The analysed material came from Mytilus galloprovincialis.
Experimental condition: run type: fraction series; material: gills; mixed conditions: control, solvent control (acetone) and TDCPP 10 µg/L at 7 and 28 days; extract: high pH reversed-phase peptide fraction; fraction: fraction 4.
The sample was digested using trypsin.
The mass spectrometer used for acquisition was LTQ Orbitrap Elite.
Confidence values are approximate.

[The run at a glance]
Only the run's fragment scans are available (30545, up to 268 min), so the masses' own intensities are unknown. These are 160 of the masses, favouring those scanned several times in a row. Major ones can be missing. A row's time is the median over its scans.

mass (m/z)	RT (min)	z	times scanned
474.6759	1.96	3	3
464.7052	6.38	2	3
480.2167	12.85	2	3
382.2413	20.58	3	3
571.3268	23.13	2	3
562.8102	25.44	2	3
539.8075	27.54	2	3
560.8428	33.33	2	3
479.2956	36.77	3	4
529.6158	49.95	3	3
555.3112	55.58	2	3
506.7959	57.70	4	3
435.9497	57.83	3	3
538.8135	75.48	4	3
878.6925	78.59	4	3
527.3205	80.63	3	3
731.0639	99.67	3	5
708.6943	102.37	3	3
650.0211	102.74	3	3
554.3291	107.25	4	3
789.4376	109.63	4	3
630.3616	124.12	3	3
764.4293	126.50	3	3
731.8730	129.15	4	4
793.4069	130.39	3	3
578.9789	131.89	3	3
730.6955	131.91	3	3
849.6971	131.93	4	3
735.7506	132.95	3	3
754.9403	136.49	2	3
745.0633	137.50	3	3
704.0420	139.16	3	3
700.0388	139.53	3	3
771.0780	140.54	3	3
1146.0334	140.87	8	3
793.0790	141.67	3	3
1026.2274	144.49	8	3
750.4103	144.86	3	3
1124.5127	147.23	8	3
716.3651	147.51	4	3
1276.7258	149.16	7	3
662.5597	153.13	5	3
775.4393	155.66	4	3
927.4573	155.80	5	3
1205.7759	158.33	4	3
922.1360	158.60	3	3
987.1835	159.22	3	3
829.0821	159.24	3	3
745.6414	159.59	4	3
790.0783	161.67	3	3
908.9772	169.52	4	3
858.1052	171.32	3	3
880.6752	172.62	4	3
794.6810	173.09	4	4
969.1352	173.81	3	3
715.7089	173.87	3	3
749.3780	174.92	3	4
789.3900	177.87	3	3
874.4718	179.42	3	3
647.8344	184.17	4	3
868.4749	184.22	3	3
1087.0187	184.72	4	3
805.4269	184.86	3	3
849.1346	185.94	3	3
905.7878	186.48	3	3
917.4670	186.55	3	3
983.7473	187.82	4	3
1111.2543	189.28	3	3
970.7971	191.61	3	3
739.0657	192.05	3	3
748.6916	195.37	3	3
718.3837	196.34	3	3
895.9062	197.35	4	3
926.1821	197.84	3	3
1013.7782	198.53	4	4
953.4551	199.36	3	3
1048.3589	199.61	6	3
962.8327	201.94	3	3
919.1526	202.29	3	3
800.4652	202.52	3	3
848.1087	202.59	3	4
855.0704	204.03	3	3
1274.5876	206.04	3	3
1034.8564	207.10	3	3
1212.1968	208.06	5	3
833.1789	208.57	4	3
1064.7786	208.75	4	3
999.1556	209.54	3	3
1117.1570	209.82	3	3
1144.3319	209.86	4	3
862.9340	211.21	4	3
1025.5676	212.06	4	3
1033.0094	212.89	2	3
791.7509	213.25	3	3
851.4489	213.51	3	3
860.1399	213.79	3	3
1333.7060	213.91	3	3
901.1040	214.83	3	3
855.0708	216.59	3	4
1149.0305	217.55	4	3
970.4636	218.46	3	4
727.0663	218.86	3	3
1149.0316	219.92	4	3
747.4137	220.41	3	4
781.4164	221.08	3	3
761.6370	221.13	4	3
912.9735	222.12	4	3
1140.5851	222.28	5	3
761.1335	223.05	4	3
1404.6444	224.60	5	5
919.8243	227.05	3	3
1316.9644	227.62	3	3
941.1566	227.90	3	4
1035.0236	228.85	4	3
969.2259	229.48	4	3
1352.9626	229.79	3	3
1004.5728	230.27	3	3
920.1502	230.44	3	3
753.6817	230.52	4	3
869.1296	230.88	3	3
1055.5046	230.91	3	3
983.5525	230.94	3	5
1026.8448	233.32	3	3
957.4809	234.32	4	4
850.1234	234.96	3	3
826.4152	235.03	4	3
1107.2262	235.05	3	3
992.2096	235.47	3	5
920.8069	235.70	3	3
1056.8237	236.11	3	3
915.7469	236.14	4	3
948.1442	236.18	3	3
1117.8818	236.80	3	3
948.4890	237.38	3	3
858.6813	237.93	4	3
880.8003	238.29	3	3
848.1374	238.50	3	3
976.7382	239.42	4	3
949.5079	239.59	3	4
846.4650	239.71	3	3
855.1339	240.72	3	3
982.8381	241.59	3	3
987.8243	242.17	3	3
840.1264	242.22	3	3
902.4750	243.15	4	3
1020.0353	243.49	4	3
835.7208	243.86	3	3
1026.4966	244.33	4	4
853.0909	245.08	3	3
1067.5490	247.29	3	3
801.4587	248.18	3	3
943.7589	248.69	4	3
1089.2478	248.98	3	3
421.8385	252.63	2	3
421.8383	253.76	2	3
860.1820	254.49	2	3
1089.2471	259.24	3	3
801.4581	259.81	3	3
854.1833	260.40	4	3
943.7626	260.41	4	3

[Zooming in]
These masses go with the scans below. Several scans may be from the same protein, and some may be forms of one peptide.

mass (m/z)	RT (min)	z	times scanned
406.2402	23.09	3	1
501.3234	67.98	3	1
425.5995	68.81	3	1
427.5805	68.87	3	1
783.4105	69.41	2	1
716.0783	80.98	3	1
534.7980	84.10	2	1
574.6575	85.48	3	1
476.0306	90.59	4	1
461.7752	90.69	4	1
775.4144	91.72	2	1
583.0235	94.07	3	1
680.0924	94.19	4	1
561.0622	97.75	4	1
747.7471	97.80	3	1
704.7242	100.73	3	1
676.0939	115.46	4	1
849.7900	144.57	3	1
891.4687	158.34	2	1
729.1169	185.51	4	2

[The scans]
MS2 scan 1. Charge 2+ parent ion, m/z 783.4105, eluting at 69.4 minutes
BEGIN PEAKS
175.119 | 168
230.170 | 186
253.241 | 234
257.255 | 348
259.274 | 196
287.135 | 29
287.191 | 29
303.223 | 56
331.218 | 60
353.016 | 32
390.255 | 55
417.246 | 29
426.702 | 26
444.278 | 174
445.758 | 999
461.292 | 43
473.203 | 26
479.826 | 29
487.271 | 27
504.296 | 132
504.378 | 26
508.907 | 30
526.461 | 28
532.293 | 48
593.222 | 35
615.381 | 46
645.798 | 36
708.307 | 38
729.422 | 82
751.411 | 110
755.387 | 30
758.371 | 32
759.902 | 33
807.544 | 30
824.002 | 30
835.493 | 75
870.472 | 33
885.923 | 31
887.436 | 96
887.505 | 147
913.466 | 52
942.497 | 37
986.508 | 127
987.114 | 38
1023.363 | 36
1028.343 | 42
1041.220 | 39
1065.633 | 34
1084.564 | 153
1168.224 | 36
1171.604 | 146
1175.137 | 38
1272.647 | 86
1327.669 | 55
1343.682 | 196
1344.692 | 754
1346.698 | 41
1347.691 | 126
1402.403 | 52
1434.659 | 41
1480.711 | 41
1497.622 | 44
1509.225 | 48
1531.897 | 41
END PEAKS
Best hit: [TMT6plex]-TSNM[Oxidation]GTNVVLER - probable
From: Large ribosomal subunit protein eL22 (MGAL_10B090182, A0A8B6F9E7)
Ion assignments:
  175.119 y1
  230.170 intact tag
  287.135 y2-NH3
  303.223 a1
  331.218 b1
  390.255 a2
  417.246 y3
  504.296 a3
  532.293 b3
  615.381 y5
  729.422 y6
  751.411 precursor-CH4SO 2+
  870.472 y8-NH3
  887.505 y8
  986.508 b8-CH4SO
  1171.604 y11-CH4SO

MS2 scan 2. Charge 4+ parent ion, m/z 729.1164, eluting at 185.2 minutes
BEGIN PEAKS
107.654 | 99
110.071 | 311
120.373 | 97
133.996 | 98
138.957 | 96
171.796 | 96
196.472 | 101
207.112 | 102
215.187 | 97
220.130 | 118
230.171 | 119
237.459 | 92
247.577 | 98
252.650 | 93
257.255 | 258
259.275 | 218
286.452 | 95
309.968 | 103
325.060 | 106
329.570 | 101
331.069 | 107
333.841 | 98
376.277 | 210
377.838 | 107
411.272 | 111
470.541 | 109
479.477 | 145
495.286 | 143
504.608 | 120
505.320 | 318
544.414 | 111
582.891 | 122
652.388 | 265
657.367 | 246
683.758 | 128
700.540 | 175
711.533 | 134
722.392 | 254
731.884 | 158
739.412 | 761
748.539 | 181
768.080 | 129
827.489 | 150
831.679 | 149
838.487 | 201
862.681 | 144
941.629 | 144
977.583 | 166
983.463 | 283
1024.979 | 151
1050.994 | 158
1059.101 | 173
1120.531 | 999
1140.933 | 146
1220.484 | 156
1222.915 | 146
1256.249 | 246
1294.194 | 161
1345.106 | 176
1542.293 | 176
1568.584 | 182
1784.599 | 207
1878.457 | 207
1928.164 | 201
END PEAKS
Best hit: [TMT6plex]-YTIDC[Carbamidomethyl]THPVEDGIMDVVSFEK[TMT6plex] - probable
From: Large ribosomal subunit protein eL22 (MGAL_10B090182, A0A8B6F9E7)
Ion assignments:
  110.071 imm. H
  230.171 intact tag
  376.277 y1
  505.320 y2
  652.388 y3
  722.392 b4
  739.412 y4
  838.487 y5
  983.463 b6
  1120.531 b7

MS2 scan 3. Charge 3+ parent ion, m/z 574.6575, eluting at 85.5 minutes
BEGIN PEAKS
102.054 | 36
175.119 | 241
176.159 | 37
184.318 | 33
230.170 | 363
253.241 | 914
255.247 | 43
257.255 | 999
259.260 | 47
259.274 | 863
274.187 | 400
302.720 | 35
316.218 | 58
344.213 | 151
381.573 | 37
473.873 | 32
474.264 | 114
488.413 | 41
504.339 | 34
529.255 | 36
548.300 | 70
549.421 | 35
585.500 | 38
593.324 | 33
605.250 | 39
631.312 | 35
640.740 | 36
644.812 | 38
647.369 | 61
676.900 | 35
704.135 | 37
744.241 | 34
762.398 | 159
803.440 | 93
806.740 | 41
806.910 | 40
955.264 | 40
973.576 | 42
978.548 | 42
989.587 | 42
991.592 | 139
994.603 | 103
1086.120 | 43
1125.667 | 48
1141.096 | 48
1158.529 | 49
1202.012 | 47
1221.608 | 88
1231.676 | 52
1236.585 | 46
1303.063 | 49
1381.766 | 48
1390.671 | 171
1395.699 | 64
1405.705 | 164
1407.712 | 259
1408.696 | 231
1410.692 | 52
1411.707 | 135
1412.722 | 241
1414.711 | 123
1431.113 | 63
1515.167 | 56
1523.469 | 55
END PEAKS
Best hit: [TMT6plex]-NFGVDK[TMT6plex]EAEVR - confident
From: Uncharacterized protein (MGAL_10B004155, A0A8B6H9Y8)
Ion assignments:
  102.054 imm. E
  175.119 y1
  230.170 intact tag
  274.187 y2
  316.218 a1
  344.213 b1
  474.264 y4
  548.300 b3
  647.369 b4
  762.398 b5
  1231.676 y9

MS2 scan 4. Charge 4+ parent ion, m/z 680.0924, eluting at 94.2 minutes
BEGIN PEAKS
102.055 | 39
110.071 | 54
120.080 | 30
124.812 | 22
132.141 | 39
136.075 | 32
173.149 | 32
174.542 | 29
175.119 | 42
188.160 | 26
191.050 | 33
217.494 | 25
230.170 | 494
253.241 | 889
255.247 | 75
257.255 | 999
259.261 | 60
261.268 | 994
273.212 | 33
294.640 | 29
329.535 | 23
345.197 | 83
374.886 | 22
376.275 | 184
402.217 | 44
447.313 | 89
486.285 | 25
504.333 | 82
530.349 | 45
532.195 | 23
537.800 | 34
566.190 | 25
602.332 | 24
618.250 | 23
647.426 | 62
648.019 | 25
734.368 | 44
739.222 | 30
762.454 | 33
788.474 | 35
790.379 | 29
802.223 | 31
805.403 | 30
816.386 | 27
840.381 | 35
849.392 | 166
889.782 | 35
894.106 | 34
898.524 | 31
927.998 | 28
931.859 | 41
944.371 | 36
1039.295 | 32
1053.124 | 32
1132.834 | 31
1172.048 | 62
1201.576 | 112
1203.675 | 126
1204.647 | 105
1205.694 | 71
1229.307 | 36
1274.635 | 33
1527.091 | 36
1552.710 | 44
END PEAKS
Best hit: [TMT6plex]-DGFGQDK[TMT6plex]EDEIRDC[Carbamidomethyl]M[Oxidation]AK[TMT6plex] - probable
From: Uncharacterized protein (MGAL_10B004155, A0A8B6H9Y8)
Ion assignments:
  102.055 imm. E
  120.080 imm. F
  230.170 intact tag
  345.197 b1
  376.275 y1
  402.217 b2
  447.313 y2
  530.349 y3-CH4SO
  734.368 b5
  790.379 b10 2+
  805.403 y5-CH4SO
  849.392 b6

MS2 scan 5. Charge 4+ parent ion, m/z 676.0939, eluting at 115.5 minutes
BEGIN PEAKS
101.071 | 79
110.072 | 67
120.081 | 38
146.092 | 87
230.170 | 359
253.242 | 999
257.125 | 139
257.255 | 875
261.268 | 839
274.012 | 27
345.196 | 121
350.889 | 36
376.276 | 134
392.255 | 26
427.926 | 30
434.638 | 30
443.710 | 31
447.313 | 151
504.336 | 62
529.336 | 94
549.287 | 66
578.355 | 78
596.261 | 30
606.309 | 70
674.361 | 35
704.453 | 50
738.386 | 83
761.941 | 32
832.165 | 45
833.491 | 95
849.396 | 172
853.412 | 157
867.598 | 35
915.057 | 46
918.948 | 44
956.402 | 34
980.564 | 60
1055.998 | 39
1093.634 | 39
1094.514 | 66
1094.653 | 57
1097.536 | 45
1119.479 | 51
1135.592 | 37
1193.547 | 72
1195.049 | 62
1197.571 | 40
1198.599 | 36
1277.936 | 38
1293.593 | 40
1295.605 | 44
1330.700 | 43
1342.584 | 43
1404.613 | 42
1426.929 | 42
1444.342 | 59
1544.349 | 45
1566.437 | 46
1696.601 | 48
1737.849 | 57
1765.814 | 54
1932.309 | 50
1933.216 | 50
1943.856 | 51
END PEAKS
Relative to scan 4, this peptide measures about 15.99 Da lighter. Shared peaks include scan 4's b1, b6, y1 and y2.
Best hit: [TMT6plex]-DGFGQDK[TMT6plex]EDEIRDC[Carbamidomethyl]MAK[TMT6plex] - confident
From: Uncharacterized protein (MGAL_10B004155, A0A8B6H9Y8)
Ion assignments:
  101.071 imm. Q
  120.081 imm. F
  230.170 intact tag
  345.196 b1
  376.276 y1
  447.313 y2
  549.287 b3
  578.355 y3
  606.309 b4
  738.386 y4
  849.396 b6
  853.412 y5

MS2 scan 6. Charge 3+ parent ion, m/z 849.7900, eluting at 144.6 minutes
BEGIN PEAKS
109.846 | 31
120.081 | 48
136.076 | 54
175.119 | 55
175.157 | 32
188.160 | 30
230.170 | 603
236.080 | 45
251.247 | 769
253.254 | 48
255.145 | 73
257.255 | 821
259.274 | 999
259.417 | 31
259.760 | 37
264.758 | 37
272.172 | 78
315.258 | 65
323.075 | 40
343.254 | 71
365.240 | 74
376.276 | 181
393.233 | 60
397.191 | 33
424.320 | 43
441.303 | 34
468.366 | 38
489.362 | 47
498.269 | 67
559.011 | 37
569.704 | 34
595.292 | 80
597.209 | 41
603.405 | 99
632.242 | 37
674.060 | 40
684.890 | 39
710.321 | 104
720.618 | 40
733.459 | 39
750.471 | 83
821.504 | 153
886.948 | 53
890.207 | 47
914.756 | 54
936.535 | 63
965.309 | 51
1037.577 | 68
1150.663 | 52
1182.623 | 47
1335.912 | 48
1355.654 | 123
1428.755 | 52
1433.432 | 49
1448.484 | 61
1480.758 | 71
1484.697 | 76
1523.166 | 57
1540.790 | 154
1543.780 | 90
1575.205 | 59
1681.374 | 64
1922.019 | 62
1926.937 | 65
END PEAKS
Best hit: [TMT6plex]-YSDDK[TMT6plex]NESITDAFNLK[TMT6plex] - confident
From: Poly [ADP-ribose] polymerase (MGAL_10B064142, A0A8B6HEG2)
Ion assignments:
  120.081 imm. F
  136.076 imm. Y
  230.170 intact tag
  365.240 a1
  376.276 y1
  393.233 b1
  489.362 y2
  595.292 b3
  603.405 y3
  710.321 b4
  750.471 y4
  821.504 y5
  936.535 y6
  1037.577 y7
  1150.663 y8
  1480.758 y11
  1926.937 b13-H2O

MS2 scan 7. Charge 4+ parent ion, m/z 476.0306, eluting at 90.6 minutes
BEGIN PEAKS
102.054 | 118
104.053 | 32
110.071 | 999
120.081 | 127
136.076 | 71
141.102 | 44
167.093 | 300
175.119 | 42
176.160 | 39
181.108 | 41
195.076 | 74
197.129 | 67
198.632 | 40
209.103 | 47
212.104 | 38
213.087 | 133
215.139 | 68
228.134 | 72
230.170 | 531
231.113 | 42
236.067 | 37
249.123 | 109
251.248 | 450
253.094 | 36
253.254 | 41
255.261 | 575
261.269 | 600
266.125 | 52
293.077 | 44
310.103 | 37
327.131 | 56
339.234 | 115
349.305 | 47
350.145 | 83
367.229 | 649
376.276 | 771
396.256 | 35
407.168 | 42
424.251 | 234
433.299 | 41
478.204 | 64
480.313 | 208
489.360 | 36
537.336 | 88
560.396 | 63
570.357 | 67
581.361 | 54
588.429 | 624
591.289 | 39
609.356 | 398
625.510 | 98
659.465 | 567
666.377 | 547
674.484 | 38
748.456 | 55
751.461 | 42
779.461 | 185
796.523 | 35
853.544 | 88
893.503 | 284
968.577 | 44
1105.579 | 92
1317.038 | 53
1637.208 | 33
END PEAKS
Best hit: [TMT6plex]-H[Carbamidomethyl]LEINPDHAIVK[TMT6plex] - possible / [TMT6plex]-HLE[Carbamidomethyl]INPDHAIVK[TMT6plex] - unlikely
The fragments leave the site open.
From: Heat shock protein 90 (hsp90-2, C0Z203), if the peptide is right
Ion assignments under the best match:
  102.054 imm. E
  110.071 imm. H
  181.108 internal HA-CO
  209.103 internal HA
  212.104 internal NP
  213.087 internal PD
  228.134 internal IN
  230.170 intact tag
  253.094 internal DH
  327.131 internal NPD
  350.145 internal PDH
  376.276 y1
  396.256 a1
  424.251 b1
  537.336 b2
  588.429 y3
  659.465 y4
  666.377 b3
  751.461 a4
  779.461 b4
  796.523 y5
  893.503 b5
  1105.579 b7

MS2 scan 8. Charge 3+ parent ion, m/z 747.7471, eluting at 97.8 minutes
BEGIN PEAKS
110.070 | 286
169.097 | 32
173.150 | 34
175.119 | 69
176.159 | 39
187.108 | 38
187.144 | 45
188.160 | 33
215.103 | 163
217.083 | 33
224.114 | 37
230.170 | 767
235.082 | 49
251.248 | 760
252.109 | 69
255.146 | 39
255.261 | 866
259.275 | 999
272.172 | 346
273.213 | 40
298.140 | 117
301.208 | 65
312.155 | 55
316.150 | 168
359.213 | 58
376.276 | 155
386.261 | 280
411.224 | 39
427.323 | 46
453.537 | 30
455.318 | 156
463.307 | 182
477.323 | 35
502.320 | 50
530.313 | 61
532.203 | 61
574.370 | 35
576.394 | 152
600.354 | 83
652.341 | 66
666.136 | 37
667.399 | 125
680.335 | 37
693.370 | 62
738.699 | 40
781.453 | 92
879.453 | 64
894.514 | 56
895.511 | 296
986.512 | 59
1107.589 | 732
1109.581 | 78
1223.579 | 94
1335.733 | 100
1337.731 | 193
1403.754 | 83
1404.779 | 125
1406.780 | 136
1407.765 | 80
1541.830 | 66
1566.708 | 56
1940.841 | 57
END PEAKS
Best hit: VDTINHPK[TMT6plex]PDFGDISK[TMT6plex] - confident
From: Creatine kinase (MGAL_10B039074, A0A8B6G3F1)
Ion assignments:
  110.070 imm. H
  187.108 a2
  215.103 b2
  230.170 intact tag
  298.140 b3-H2O
  316.150 b3
  376.276 y1
  411.224 b4-H2O
  463.307 y2
  532.203 internal PDFGD
  576.394 y3
  652.341 a6
  667.399 internal PK[TMT6plex]PD
  680.335 b6
  781.453 y10 2+
  895.511 y6
  1107.589 y8

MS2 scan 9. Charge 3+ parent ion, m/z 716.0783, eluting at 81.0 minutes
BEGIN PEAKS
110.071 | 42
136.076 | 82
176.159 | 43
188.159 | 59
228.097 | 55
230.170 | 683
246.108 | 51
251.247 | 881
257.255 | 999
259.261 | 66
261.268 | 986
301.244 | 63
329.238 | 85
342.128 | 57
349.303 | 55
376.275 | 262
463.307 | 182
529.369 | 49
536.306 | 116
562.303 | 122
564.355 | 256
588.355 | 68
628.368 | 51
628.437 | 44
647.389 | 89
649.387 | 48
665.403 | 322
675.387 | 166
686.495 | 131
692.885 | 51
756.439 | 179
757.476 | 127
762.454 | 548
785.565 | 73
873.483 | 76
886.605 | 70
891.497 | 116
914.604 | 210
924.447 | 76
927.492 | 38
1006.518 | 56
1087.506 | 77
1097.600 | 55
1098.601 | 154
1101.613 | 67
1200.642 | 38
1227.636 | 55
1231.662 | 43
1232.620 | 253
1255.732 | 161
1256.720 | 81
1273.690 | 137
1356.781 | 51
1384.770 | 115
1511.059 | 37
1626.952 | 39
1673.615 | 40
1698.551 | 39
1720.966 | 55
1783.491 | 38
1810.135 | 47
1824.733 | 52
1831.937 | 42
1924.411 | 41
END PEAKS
Best hit: [TMT6plex]-VK[TMT6plex]VEPEDEPTTSK[TMT6plex] - confident
From: Poly [ADP-ribose] polymerase (MGAL_10B064142, A0A8B6HEG2)
Ion assignments:
  230.170 intact tag
  301.244 a1
  329.238 b1
  342.128 internal PED
  376.275 y1
  463.307 y2
  564.355 y3
  628.368 b7 2+
  647.389 y4-H2O
  665.403 y4
  686.495 b2
  692.885 b8 2+
  762.454 y5
  785.565 b3
  873.483 y6-H2O
  886.605 a4
  891.497 y6
  914.604 b4
  1006.518 y7
  1232.620 y9
  1255.732 b7
  1356.781 a8
  1384.770 b8

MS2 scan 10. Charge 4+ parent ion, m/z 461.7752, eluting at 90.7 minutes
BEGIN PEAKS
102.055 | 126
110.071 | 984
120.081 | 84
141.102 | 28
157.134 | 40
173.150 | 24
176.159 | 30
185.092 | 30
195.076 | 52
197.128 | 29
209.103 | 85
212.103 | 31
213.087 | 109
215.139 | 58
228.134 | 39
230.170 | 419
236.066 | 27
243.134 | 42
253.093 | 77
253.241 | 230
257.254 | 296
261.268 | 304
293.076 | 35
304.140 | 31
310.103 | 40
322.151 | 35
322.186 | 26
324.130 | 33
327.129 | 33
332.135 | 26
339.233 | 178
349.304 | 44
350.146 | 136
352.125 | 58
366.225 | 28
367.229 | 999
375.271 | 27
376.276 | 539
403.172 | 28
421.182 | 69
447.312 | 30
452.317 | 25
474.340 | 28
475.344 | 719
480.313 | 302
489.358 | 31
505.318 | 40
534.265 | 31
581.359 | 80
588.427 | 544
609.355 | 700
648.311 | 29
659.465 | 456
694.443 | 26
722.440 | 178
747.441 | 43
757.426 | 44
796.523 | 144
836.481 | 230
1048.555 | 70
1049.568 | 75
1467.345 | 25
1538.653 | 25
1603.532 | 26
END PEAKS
Best hit: [TMT6plex]-HLEINPDHAIVK[TMT6plex] - confident
From: Heat shock protein 90 (hsp90-2, C0Z203)
Ion assignments:
  102.055 imm. E
  110.071 imm. H
  185.092 internal PD-CO
  209.103 internal HA
  212.103 internal NP
  213.087 internal PD
  215.139 internal LE-CO
  228.134 internal IN
  230.170 intact tag
  243.134 internal LE
  253.093 internal DH
  322.186 internal HAI
  324.130 internal DHA
  327.129 internal NPD
  339.233 a1
  350.146 internal PDH
  367.229 b1
  376.276 y1
  421.182 internal PDHA
  452.317 a2
  475.344 y2
  480.313 b2
  534.265 internal PDHAI
  581.359 a3
  588.427 y3
  609.355 b3
  659.465 y4
  694.443 a4
  722.440 b4
  796.523 y5
  836.481 b5
  1048.555 b7

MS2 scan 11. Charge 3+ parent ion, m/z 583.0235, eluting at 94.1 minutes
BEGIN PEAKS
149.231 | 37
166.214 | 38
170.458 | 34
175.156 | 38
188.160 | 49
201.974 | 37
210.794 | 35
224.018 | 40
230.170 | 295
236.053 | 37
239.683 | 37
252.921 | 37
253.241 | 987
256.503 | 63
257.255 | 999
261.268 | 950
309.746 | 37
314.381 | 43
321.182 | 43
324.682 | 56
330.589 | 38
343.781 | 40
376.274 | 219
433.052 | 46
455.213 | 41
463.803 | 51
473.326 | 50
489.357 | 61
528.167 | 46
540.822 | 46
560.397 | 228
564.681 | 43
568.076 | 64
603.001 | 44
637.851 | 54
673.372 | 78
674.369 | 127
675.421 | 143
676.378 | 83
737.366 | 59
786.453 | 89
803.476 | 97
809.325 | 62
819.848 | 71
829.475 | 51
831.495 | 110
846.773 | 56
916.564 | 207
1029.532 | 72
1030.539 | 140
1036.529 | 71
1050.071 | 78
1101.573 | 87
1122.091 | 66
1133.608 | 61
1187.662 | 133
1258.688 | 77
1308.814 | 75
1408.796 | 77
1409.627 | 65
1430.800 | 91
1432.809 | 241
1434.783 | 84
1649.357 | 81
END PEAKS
Best hit: [TMT6plex]-EK[TMT6plex]DIQDAIK[TMT6plex] - confident
From: Uncharacterized protein (MGAL_10B004155, A0A8B6H9Y8)
Ion assignments:
  230.170 intact tag
  376.274 y1
  489.357 y2
  560.397 y3
  675.421 y4
  786.453 y5-NH3
  803.476 y5
  831.495 b3
  916.564 y6
  1187.662 b6
  1258.688 b7

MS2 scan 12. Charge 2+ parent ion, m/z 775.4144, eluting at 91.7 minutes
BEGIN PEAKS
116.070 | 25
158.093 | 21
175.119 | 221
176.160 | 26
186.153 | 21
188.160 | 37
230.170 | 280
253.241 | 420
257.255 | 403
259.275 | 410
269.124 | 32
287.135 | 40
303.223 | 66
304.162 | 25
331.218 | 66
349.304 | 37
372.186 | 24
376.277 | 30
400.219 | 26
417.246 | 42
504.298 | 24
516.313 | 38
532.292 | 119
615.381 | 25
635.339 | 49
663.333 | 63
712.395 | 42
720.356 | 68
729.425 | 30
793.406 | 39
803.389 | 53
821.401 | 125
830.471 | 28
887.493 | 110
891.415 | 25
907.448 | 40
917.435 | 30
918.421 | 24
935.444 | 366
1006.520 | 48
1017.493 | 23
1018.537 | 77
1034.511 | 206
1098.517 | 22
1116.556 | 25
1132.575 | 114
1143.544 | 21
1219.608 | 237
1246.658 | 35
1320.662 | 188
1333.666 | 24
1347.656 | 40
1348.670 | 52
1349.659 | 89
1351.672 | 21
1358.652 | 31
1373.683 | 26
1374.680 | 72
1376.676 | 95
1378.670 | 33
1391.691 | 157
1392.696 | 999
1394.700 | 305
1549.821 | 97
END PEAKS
Relative to scan 1, this peptide measures about 15.99 Da lighter. Shared peaks include that scan's b1, b3, y1, y3, y5, y6 and y8.
Best hit: [TMT6plex]-TSNMGTNVVLER - confident
From: Large ribosomal subunit protein eL22 (MGAL_10B090182, A0A8B6F9E7)
Ion assignments:
  158.093 y1-NH3
  175.119 y1
  230.170 intact tag
  287.135 y2-NH3
  303.223 a1
  304.162 y2
  331.218 b1
  372.186 internal GTNV
  400.219 y3-NH3
  417.246 y3
  504.298 a3
  516.313 y4
  532.292 b3
  615.381 y5
  635.339 a4
  663.333 b4
  712.395 y6-NH3
  720.356 b5
  729.425 y6
  793.406 a6
  803.389 b6-H2O
  821.401 b6
  830.471 y7
  887.493 y8
  907.448 a7
  917.435 b7-H2O
  918.421 b7-NH3
  935.444 b7
  1006.520 a8
  1017.493 b8-NH3
  1018.537 y9
  1034.511 b8
  1116.556 b9-NH3
  1132.575 y10
  1219.608 y11
  1246.658 b10
  1549.821 precursor

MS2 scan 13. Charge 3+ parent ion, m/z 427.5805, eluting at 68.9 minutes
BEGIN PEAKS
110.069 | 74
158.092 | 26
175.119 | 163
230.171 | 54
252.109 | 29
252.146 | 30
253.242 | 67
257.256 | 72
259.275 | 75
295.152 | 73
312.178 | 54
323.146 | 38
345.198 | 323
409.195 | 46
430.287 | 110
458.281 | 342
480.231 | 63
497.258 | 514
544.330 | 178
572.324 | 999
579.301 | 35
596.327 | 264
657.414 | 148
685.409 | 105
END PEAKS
Best hit: [TMT6plex]-DLNIVANHR - confident
From: Poly [ADP-ribose] polymerase (MGAL_10B064142, A0A8B6HEG2)
Ion assignments:
  158.092 y1-NH3
  175.119 y1
  230.171 intact tag
  252.109 internal NH
  295.152 y2-NH3
  312.178 y2
  323.146 internal ANH
  345.198 b1
  409.195 y3-NH3
  430.287 a2
  458.281 b2
  480.231 y4-NH3
  497.258 y4
  544.330 a3
  572.324 b3
  579.301 y5-NH3
  596.327 y5
  657.414 a4
  685.409 b4

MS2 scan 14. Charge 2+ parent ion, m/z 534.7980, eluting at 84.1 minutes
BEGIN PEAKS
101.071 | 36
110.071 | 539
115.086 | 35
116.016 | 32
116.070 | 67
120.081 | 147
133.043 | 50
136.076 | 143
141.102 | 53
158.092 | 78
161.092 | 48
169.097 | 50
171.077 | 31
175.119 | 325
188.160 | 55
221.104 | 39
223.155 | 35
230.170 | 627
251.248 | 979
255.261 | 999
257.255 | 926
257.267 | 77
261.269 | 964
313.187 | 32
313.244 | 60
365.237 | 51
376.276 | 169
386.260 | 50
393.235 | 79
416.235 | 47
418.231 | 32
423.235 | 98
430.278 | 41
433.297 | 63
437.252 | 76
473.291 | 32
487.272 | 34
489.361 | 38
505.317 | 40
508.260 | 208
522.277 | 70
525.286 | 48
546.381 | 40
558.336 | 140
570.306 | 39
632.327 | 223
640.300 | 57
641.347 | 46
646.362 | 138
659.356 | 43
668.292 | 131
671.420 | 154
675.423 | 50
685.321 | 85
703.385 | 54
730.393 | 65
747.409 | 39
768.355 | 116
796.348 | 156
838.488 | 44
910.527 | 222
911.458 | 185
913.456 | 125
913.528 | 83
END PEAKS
Best hit: not identified

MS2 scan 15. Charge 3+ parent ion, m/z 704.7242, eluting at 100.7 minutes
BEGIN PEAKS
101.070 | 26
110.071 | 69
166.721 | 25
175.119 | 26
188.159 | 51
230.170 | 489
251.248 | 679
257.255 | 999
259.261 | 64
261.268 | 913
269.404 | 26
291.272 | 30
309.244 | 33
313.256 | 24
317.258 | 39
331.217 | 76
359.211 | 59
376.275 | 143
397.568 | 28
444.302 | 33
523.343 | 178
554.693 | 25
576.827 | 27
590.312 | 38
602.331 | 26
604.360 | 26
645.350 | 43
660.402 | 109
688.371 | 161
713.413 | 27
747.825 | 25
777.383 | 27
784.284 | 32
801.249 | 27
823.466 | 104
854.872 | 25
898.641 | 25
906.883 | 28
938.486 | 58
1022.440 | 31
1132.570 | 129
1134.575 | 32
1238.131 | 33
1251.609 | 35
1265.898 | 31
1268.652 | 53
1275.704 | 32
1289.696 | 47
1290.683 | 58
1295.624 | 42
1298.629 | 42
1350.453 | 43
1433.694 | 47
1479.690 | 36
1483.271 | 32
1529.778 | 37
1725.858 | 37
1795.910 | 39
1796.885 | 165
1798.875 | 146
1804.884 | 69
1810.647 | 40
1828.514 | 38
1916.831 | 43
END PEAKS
Best hit: [TMT6plex]-ELTDK[TMT6plex]EDYHFK[TMT6plex] - confident
From: Uncharacterized protein (MGAL_10B004155, A0A8B6H9Y8)
Ion assignments:
  110.071 imm. H
  230.170 intact tag
  331.217 a1
  359.211 b1
  376.275 y1
  444.302 a2
  523.343 y2
  645.350 b7 2+
  660.402 y3
  688.371 b4
  823.466 y4
  938.486 y5
  1289.696 b7

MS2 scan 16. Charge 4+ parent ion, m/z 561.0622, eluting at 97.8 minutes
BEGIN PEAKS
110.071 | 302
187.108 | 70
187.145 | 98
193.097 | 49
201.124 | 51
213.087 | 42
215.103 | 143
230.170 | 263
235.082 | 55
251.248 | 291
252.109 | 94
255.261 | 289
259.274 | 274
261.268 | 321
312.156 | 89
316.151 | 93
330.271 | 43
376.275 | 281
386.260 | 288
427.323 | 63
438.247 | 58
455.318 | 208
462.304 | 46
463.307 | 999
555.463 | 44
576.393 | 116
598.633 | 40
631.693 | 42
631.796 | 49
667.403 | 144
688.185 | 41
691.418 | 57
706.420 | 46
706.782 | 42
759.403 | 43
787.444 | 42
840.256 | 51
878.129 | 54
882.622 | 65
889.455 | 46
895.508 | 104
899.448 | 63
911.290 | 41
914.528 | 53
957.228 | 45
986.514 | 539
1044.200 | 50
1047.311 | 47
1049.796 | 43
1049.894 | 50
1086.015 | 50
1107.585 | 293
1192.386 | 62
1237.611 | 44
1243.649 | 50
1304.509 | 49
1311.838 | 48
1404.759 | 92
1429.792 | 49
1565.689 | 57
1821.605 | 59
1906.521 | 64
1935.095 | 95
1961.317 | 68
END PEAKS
Same neutral mass as scan 8, in a different charge state and at about the same time. Recurring here: scan 8's b2, b3, y1, y2, y3, y6 and y8.
Best hit: VDTINHPK[TMT6plex]PDFGDISK[TMT6plex] - confident
From: Creatine kinase (MGAL_10B039074, A0A8B6G3F1)
Ion assignments:
  110.071 imm. H
  187.108 a2
  215.103 b2
  230.170 intact tag
  316.151 b3
  376.275 y1
  463.307 y2
  576.393 y3
  691.418 y4
  706.420 internal NHPK[TMT6plex]
  895.508 y6
  1107.585 y8

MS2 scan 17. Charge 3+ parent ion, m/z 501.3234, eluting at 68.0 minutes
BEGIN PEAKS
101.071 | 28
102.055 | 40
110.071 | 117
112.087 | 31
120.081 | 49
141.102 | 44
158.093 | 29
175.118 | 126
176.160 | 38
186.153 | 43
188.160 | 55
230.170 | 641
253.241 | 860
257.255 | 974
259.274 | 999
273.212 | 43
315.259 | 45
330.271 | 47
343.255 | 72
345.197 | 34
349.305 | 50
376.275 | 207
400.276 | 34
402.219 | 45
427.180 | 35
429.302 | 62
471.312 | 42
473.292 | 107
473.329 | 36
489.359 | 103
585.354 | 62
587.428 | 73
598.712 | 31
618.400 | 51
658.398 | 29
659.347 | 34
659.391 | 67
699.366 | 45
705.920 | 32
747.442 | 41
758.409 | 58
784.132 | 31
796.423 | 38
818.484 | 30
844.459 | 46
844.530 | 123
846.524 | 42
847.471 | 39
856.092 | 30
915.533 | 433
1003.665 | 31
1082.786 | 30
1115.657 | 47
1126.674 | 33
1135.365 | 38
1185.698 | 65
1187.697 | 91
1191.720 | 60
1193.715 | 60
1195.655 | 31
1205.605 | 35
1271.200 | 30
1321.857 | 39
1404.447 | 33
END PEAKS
Best hit: [TMT6plex]-K[TMT6plex]PAEELK[TMT6plex] - probable
From: Uncharacterized protein (MGAL_10B077432, A0A8B6EHV2)
Ion assignments:
  102.055 imm. E
  230.170 intact tag
  376.275 y1
  489.359 y2
  587.428 b1
  618.400 y3
  747.442 y4
  818.484 y5
  915.533 y6
  1126.674 b6

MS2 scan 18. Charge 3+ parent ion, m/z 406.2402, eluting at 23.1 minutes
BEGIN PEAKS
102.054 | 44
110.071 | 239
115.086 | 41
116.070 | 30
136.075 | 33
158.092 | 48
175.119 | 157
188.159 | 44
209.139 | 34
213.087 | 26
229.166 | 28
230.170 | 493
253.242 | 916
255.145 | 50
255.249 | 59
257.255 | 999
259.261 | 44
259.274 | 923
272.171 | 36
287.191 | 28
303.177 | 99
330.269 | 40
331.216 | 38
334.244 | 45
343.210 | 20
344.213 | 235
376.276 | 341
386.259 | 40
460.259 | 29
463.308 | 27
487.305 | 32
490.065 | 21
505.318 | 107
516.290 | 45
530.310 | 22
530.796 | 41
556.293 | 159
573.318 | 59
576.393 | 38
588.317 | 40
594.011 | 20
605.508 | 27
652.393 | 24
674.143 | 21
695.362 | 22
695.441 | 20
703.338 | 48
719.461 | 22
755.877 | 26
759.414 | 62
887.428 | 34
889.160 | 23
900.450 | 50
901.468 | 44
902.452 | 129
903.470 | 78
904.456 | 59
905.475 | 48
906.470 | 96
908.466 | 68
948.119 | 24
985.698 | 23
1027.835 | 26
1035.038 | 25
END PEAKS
Best hit: [TMT6plex]-GGPDREK[TMT6plex] - likely
From: Uncharacterized protein (MGAL_10B004155, A0A8B6H9Y8), if the peptide is right
Ion assignments:
  102.054 imm. E
  230.170 intact tag
  287.191 b1
  331.216 y3 2+
  344.213 b2
  376.276 y1
  487.305 y2-H2O
  505.318 y2
  556.293 b4
  695.362 b5-NH3
  759.414 y4-NH3

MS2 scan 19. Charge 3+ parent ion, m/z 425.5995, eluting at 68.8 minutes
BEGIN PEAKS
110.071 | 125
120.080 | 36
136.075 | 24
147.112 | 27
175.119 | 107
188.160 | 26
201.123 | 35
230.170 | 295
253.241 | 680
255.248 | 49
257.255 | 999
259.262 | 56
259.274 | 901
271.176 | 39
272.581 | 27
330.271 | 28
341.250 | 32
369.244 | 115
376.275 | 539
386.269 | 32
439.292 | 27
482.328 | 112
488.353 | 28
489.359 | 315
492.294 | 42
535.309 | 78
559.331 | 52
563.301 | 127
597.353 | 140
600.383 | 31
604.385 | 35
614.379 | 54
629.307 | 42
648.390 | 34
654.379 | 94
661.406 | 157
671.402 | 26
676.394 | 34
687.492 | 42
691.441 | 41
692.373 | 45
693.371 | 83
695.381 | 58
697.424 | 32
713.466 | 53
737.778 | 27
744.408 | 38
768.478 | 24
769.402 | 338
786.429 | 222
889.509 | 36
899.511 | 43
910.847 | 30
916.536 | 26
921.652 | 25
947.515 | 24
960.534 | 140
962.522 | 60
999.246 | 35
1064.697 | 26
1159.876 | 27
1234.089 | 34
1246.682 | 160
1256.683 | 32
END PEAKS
Best hit: [TMT6plex]-RLDGDLK[TMT6plex] - confident
From: Aggrecan x1 core isoform (AM593_02602, A0A3L5TSB6)
Ion assignments:
  230.170 intact tag
  376.275 y1
  386.269 b1
  482.328 b2-NH3
  489.359 y2
  597.353 b3-NH3
  604.385 y3
  614.379 b3
  654.379 b4-NH3
  661.406 y4
  671.402 b4
  769.402 b5-NH3
  786.429 b5
  889.509 y6
  899.511 b6

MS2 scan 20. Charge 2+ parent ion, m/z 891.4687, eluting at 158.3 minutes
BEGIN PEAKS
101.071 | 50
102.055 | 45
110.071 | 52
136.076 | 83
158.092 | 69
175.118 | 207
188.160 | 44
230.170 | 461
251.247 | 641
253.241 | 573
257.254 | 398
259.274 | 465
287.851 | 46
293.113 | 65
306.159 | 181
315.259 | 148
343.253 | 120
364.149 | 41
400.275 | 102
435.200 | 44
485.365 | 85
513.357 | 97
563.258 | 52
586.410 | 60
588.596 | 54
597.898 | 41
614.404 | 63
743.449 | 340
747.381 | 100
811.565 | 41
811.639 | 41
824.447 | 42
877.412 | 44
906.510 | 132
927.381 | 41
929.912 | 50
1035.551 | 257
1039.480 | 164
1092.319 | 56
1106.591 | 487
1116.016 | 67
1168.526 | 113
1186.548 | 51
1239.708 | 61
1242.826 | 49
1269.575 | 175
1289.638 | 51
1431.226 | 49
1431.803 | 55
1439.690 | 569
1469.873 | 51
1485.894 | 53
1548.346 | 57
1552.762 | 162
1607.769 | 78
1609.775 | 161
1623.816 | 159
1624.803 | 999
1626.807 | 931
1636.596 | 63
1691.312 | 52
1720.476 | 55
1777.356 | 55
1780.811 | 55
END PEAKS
Best hit: [TMT6plex]-LGLTEYEAIQEMR - confident
From: Creatine kinase (MGAL_10B039074, A0A8B6G3F1)
Ion assignments:
  101.071 imm. Q
  102.055 imm. E
  136.076 imm. Y
  158.092 y1-NH3
  175.118 y1
  230.170 intact tag
  306.159 y2
  315.259 a1
  343.253 b1
  364.149 internal YEA
  400.275 b2
  435.200 y3
  485.365 a3
  513.357 b3
  563.258 y4
  586.410 a4
  614.404 b4
  743.449 b5
  747.381 y6
  906.510 b6
  1035.551 b7
  1039.480 y8
  1106.591 b8
  1168.526 y9
  1269.575 y10
  1439.690 y12

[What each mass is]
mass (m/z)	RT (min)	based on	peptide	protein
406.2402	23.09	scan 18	[TMT6plex]-GGPDREK[TMT6plex] (uncertain)	Uncharacterized protein (A0A8B6H9Y8), if the peptide is right
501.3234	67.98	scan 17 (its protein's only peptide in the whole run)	[TMT6plex]-K[TMT6plex]PAEELK[TMT6plex]	Uncharacterized protein (A0A8B6EHV2) (rests on one peptide)
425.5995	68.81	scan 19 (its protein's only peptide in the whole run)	[TMT6plex]-RLDGDLK[TMT6plex]	Aggrecan x1 core isoform (A0A3L5TSB6) (rests on one peptide)
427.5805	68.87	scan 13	[TMT6plex]-DLNIVANHR	Poly [ADP-ribose] polymerase (A0A8B6HEG2)
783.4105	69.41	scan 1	[TMT6plex]-TSNM[Oxidation]GTNVVLER	Large ribosomal subunit protein eL22 (A0A8B6F9E7)
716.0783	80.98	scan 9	[TMT6plex]-VK[TMT6plex]VEPEDEPTTSK[TMT6plex]	Poly [ADP-ribose] polymerase (A0A8B6HEG2)
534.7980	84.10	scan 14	not assigned	-
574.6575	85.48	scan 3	[TMT6plex]-NFGVDK[TMT6plex]EAEVR	Uncharacterized protein (A0A8B6H9Y8)
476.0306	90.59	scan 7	[TMT6plex]-H[Carbamidomethyl]LEINPDHAIVK[TMT6plex] (uncertain)	hsp90-2, if the peptide is right
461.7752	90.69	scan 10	[TMT6plex]-HLEINPDHAIVK[TMT6plex]	hsp90-2
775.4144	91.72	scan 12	[TMT6plex]-TSNMGTNVVLER	Large ribosomal subunit protein eL22 (A0A8B6F9E7)
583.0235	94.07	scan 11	[TMT6plex]-EK[TMT6plex]DIQDAIK[TMT6plex]	Uncharacterized protein (A0A8B6H9Y8)
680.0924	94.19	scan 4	[TMT6plex]-DGFGQDK[TMT6plex]EDEIRDC[Carbamidomethyl]M[Oxidation]AK[TMT6plex]	Uncharacterized protein (A0A8B6H9Y8)
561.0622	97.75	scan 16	VDTINHPK[TMT6plex]PDFGDISK[TMT6plex]	Creatine kinase (A0A8B6G3F1)
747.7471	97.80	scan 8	VDTINHPK[TMT6plex]PDFGDISK[TMT6plex]	Creatine kinase (A0A8B6G3F1)
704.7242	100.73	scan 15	[TMT6plex]-ELTDK[TMT6plex]EDYHFK[TMT6plex]	Uncharacterized protein (A0A8B6H9Y8)
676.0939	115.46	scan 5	[TMT6plex]-DGFGQDK[TMT6plex]EDEIRDC[Carbamidomethyl]MAK[TMT6plex]	Uncharacterized protein (A0A8B6H9Y8)
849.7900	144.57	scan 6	[TMT6plex]-YSDDK[TMT6plex]NESITDAFNLK[TMT6plex]	Poly [ADP-ribose] polymerase (A0A8B6HEG2)
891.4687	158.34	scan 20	[TMT6plex]-LGLTEYEAIQEMR	Creatine kinase (A0A8B6G3F1)
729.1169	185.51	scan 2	[TMT6plex]-YTIDC[Carbamidomethyl]THPVEDGIMDVVSFEK[TMT6plex]	Large ribosomal subunit protein eL22 (A0A8B6F9E7)

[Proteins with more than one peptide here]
- Scans 1, 2 and 12: 2 peptides of Large ribosomal subunit protein eL22 (MGAL_10B090182, A0A8B6F9E7). These scans cover residues 27-47 and 59-70 of its 134 residues.
- Scans 3, 4, 5, 11 and 15: 4 peptides of Uncharacterized protein (MGAL_10B004155, A0A8B6H9Y8). These scans cover residues 30-38, 42-58, 131-141 and 161-171 of its 230 residues. Scan 18 may belong here too.
- Scans 6, 9 and 13: 3 peptides of Poly [ADP-ribose] polymerase (MGAL_10B064142, A0A8B6HEG2). These scans cover residues 48-63, 141-149 and 202-214 of its 745 residues.
- Scans 8, 16 and 20: 2 peptides of Creatine kinase (MGAL_10B039074, A0A8B6G3F1). These scans cover residues 89-104 and 327-339 of its 341 residues.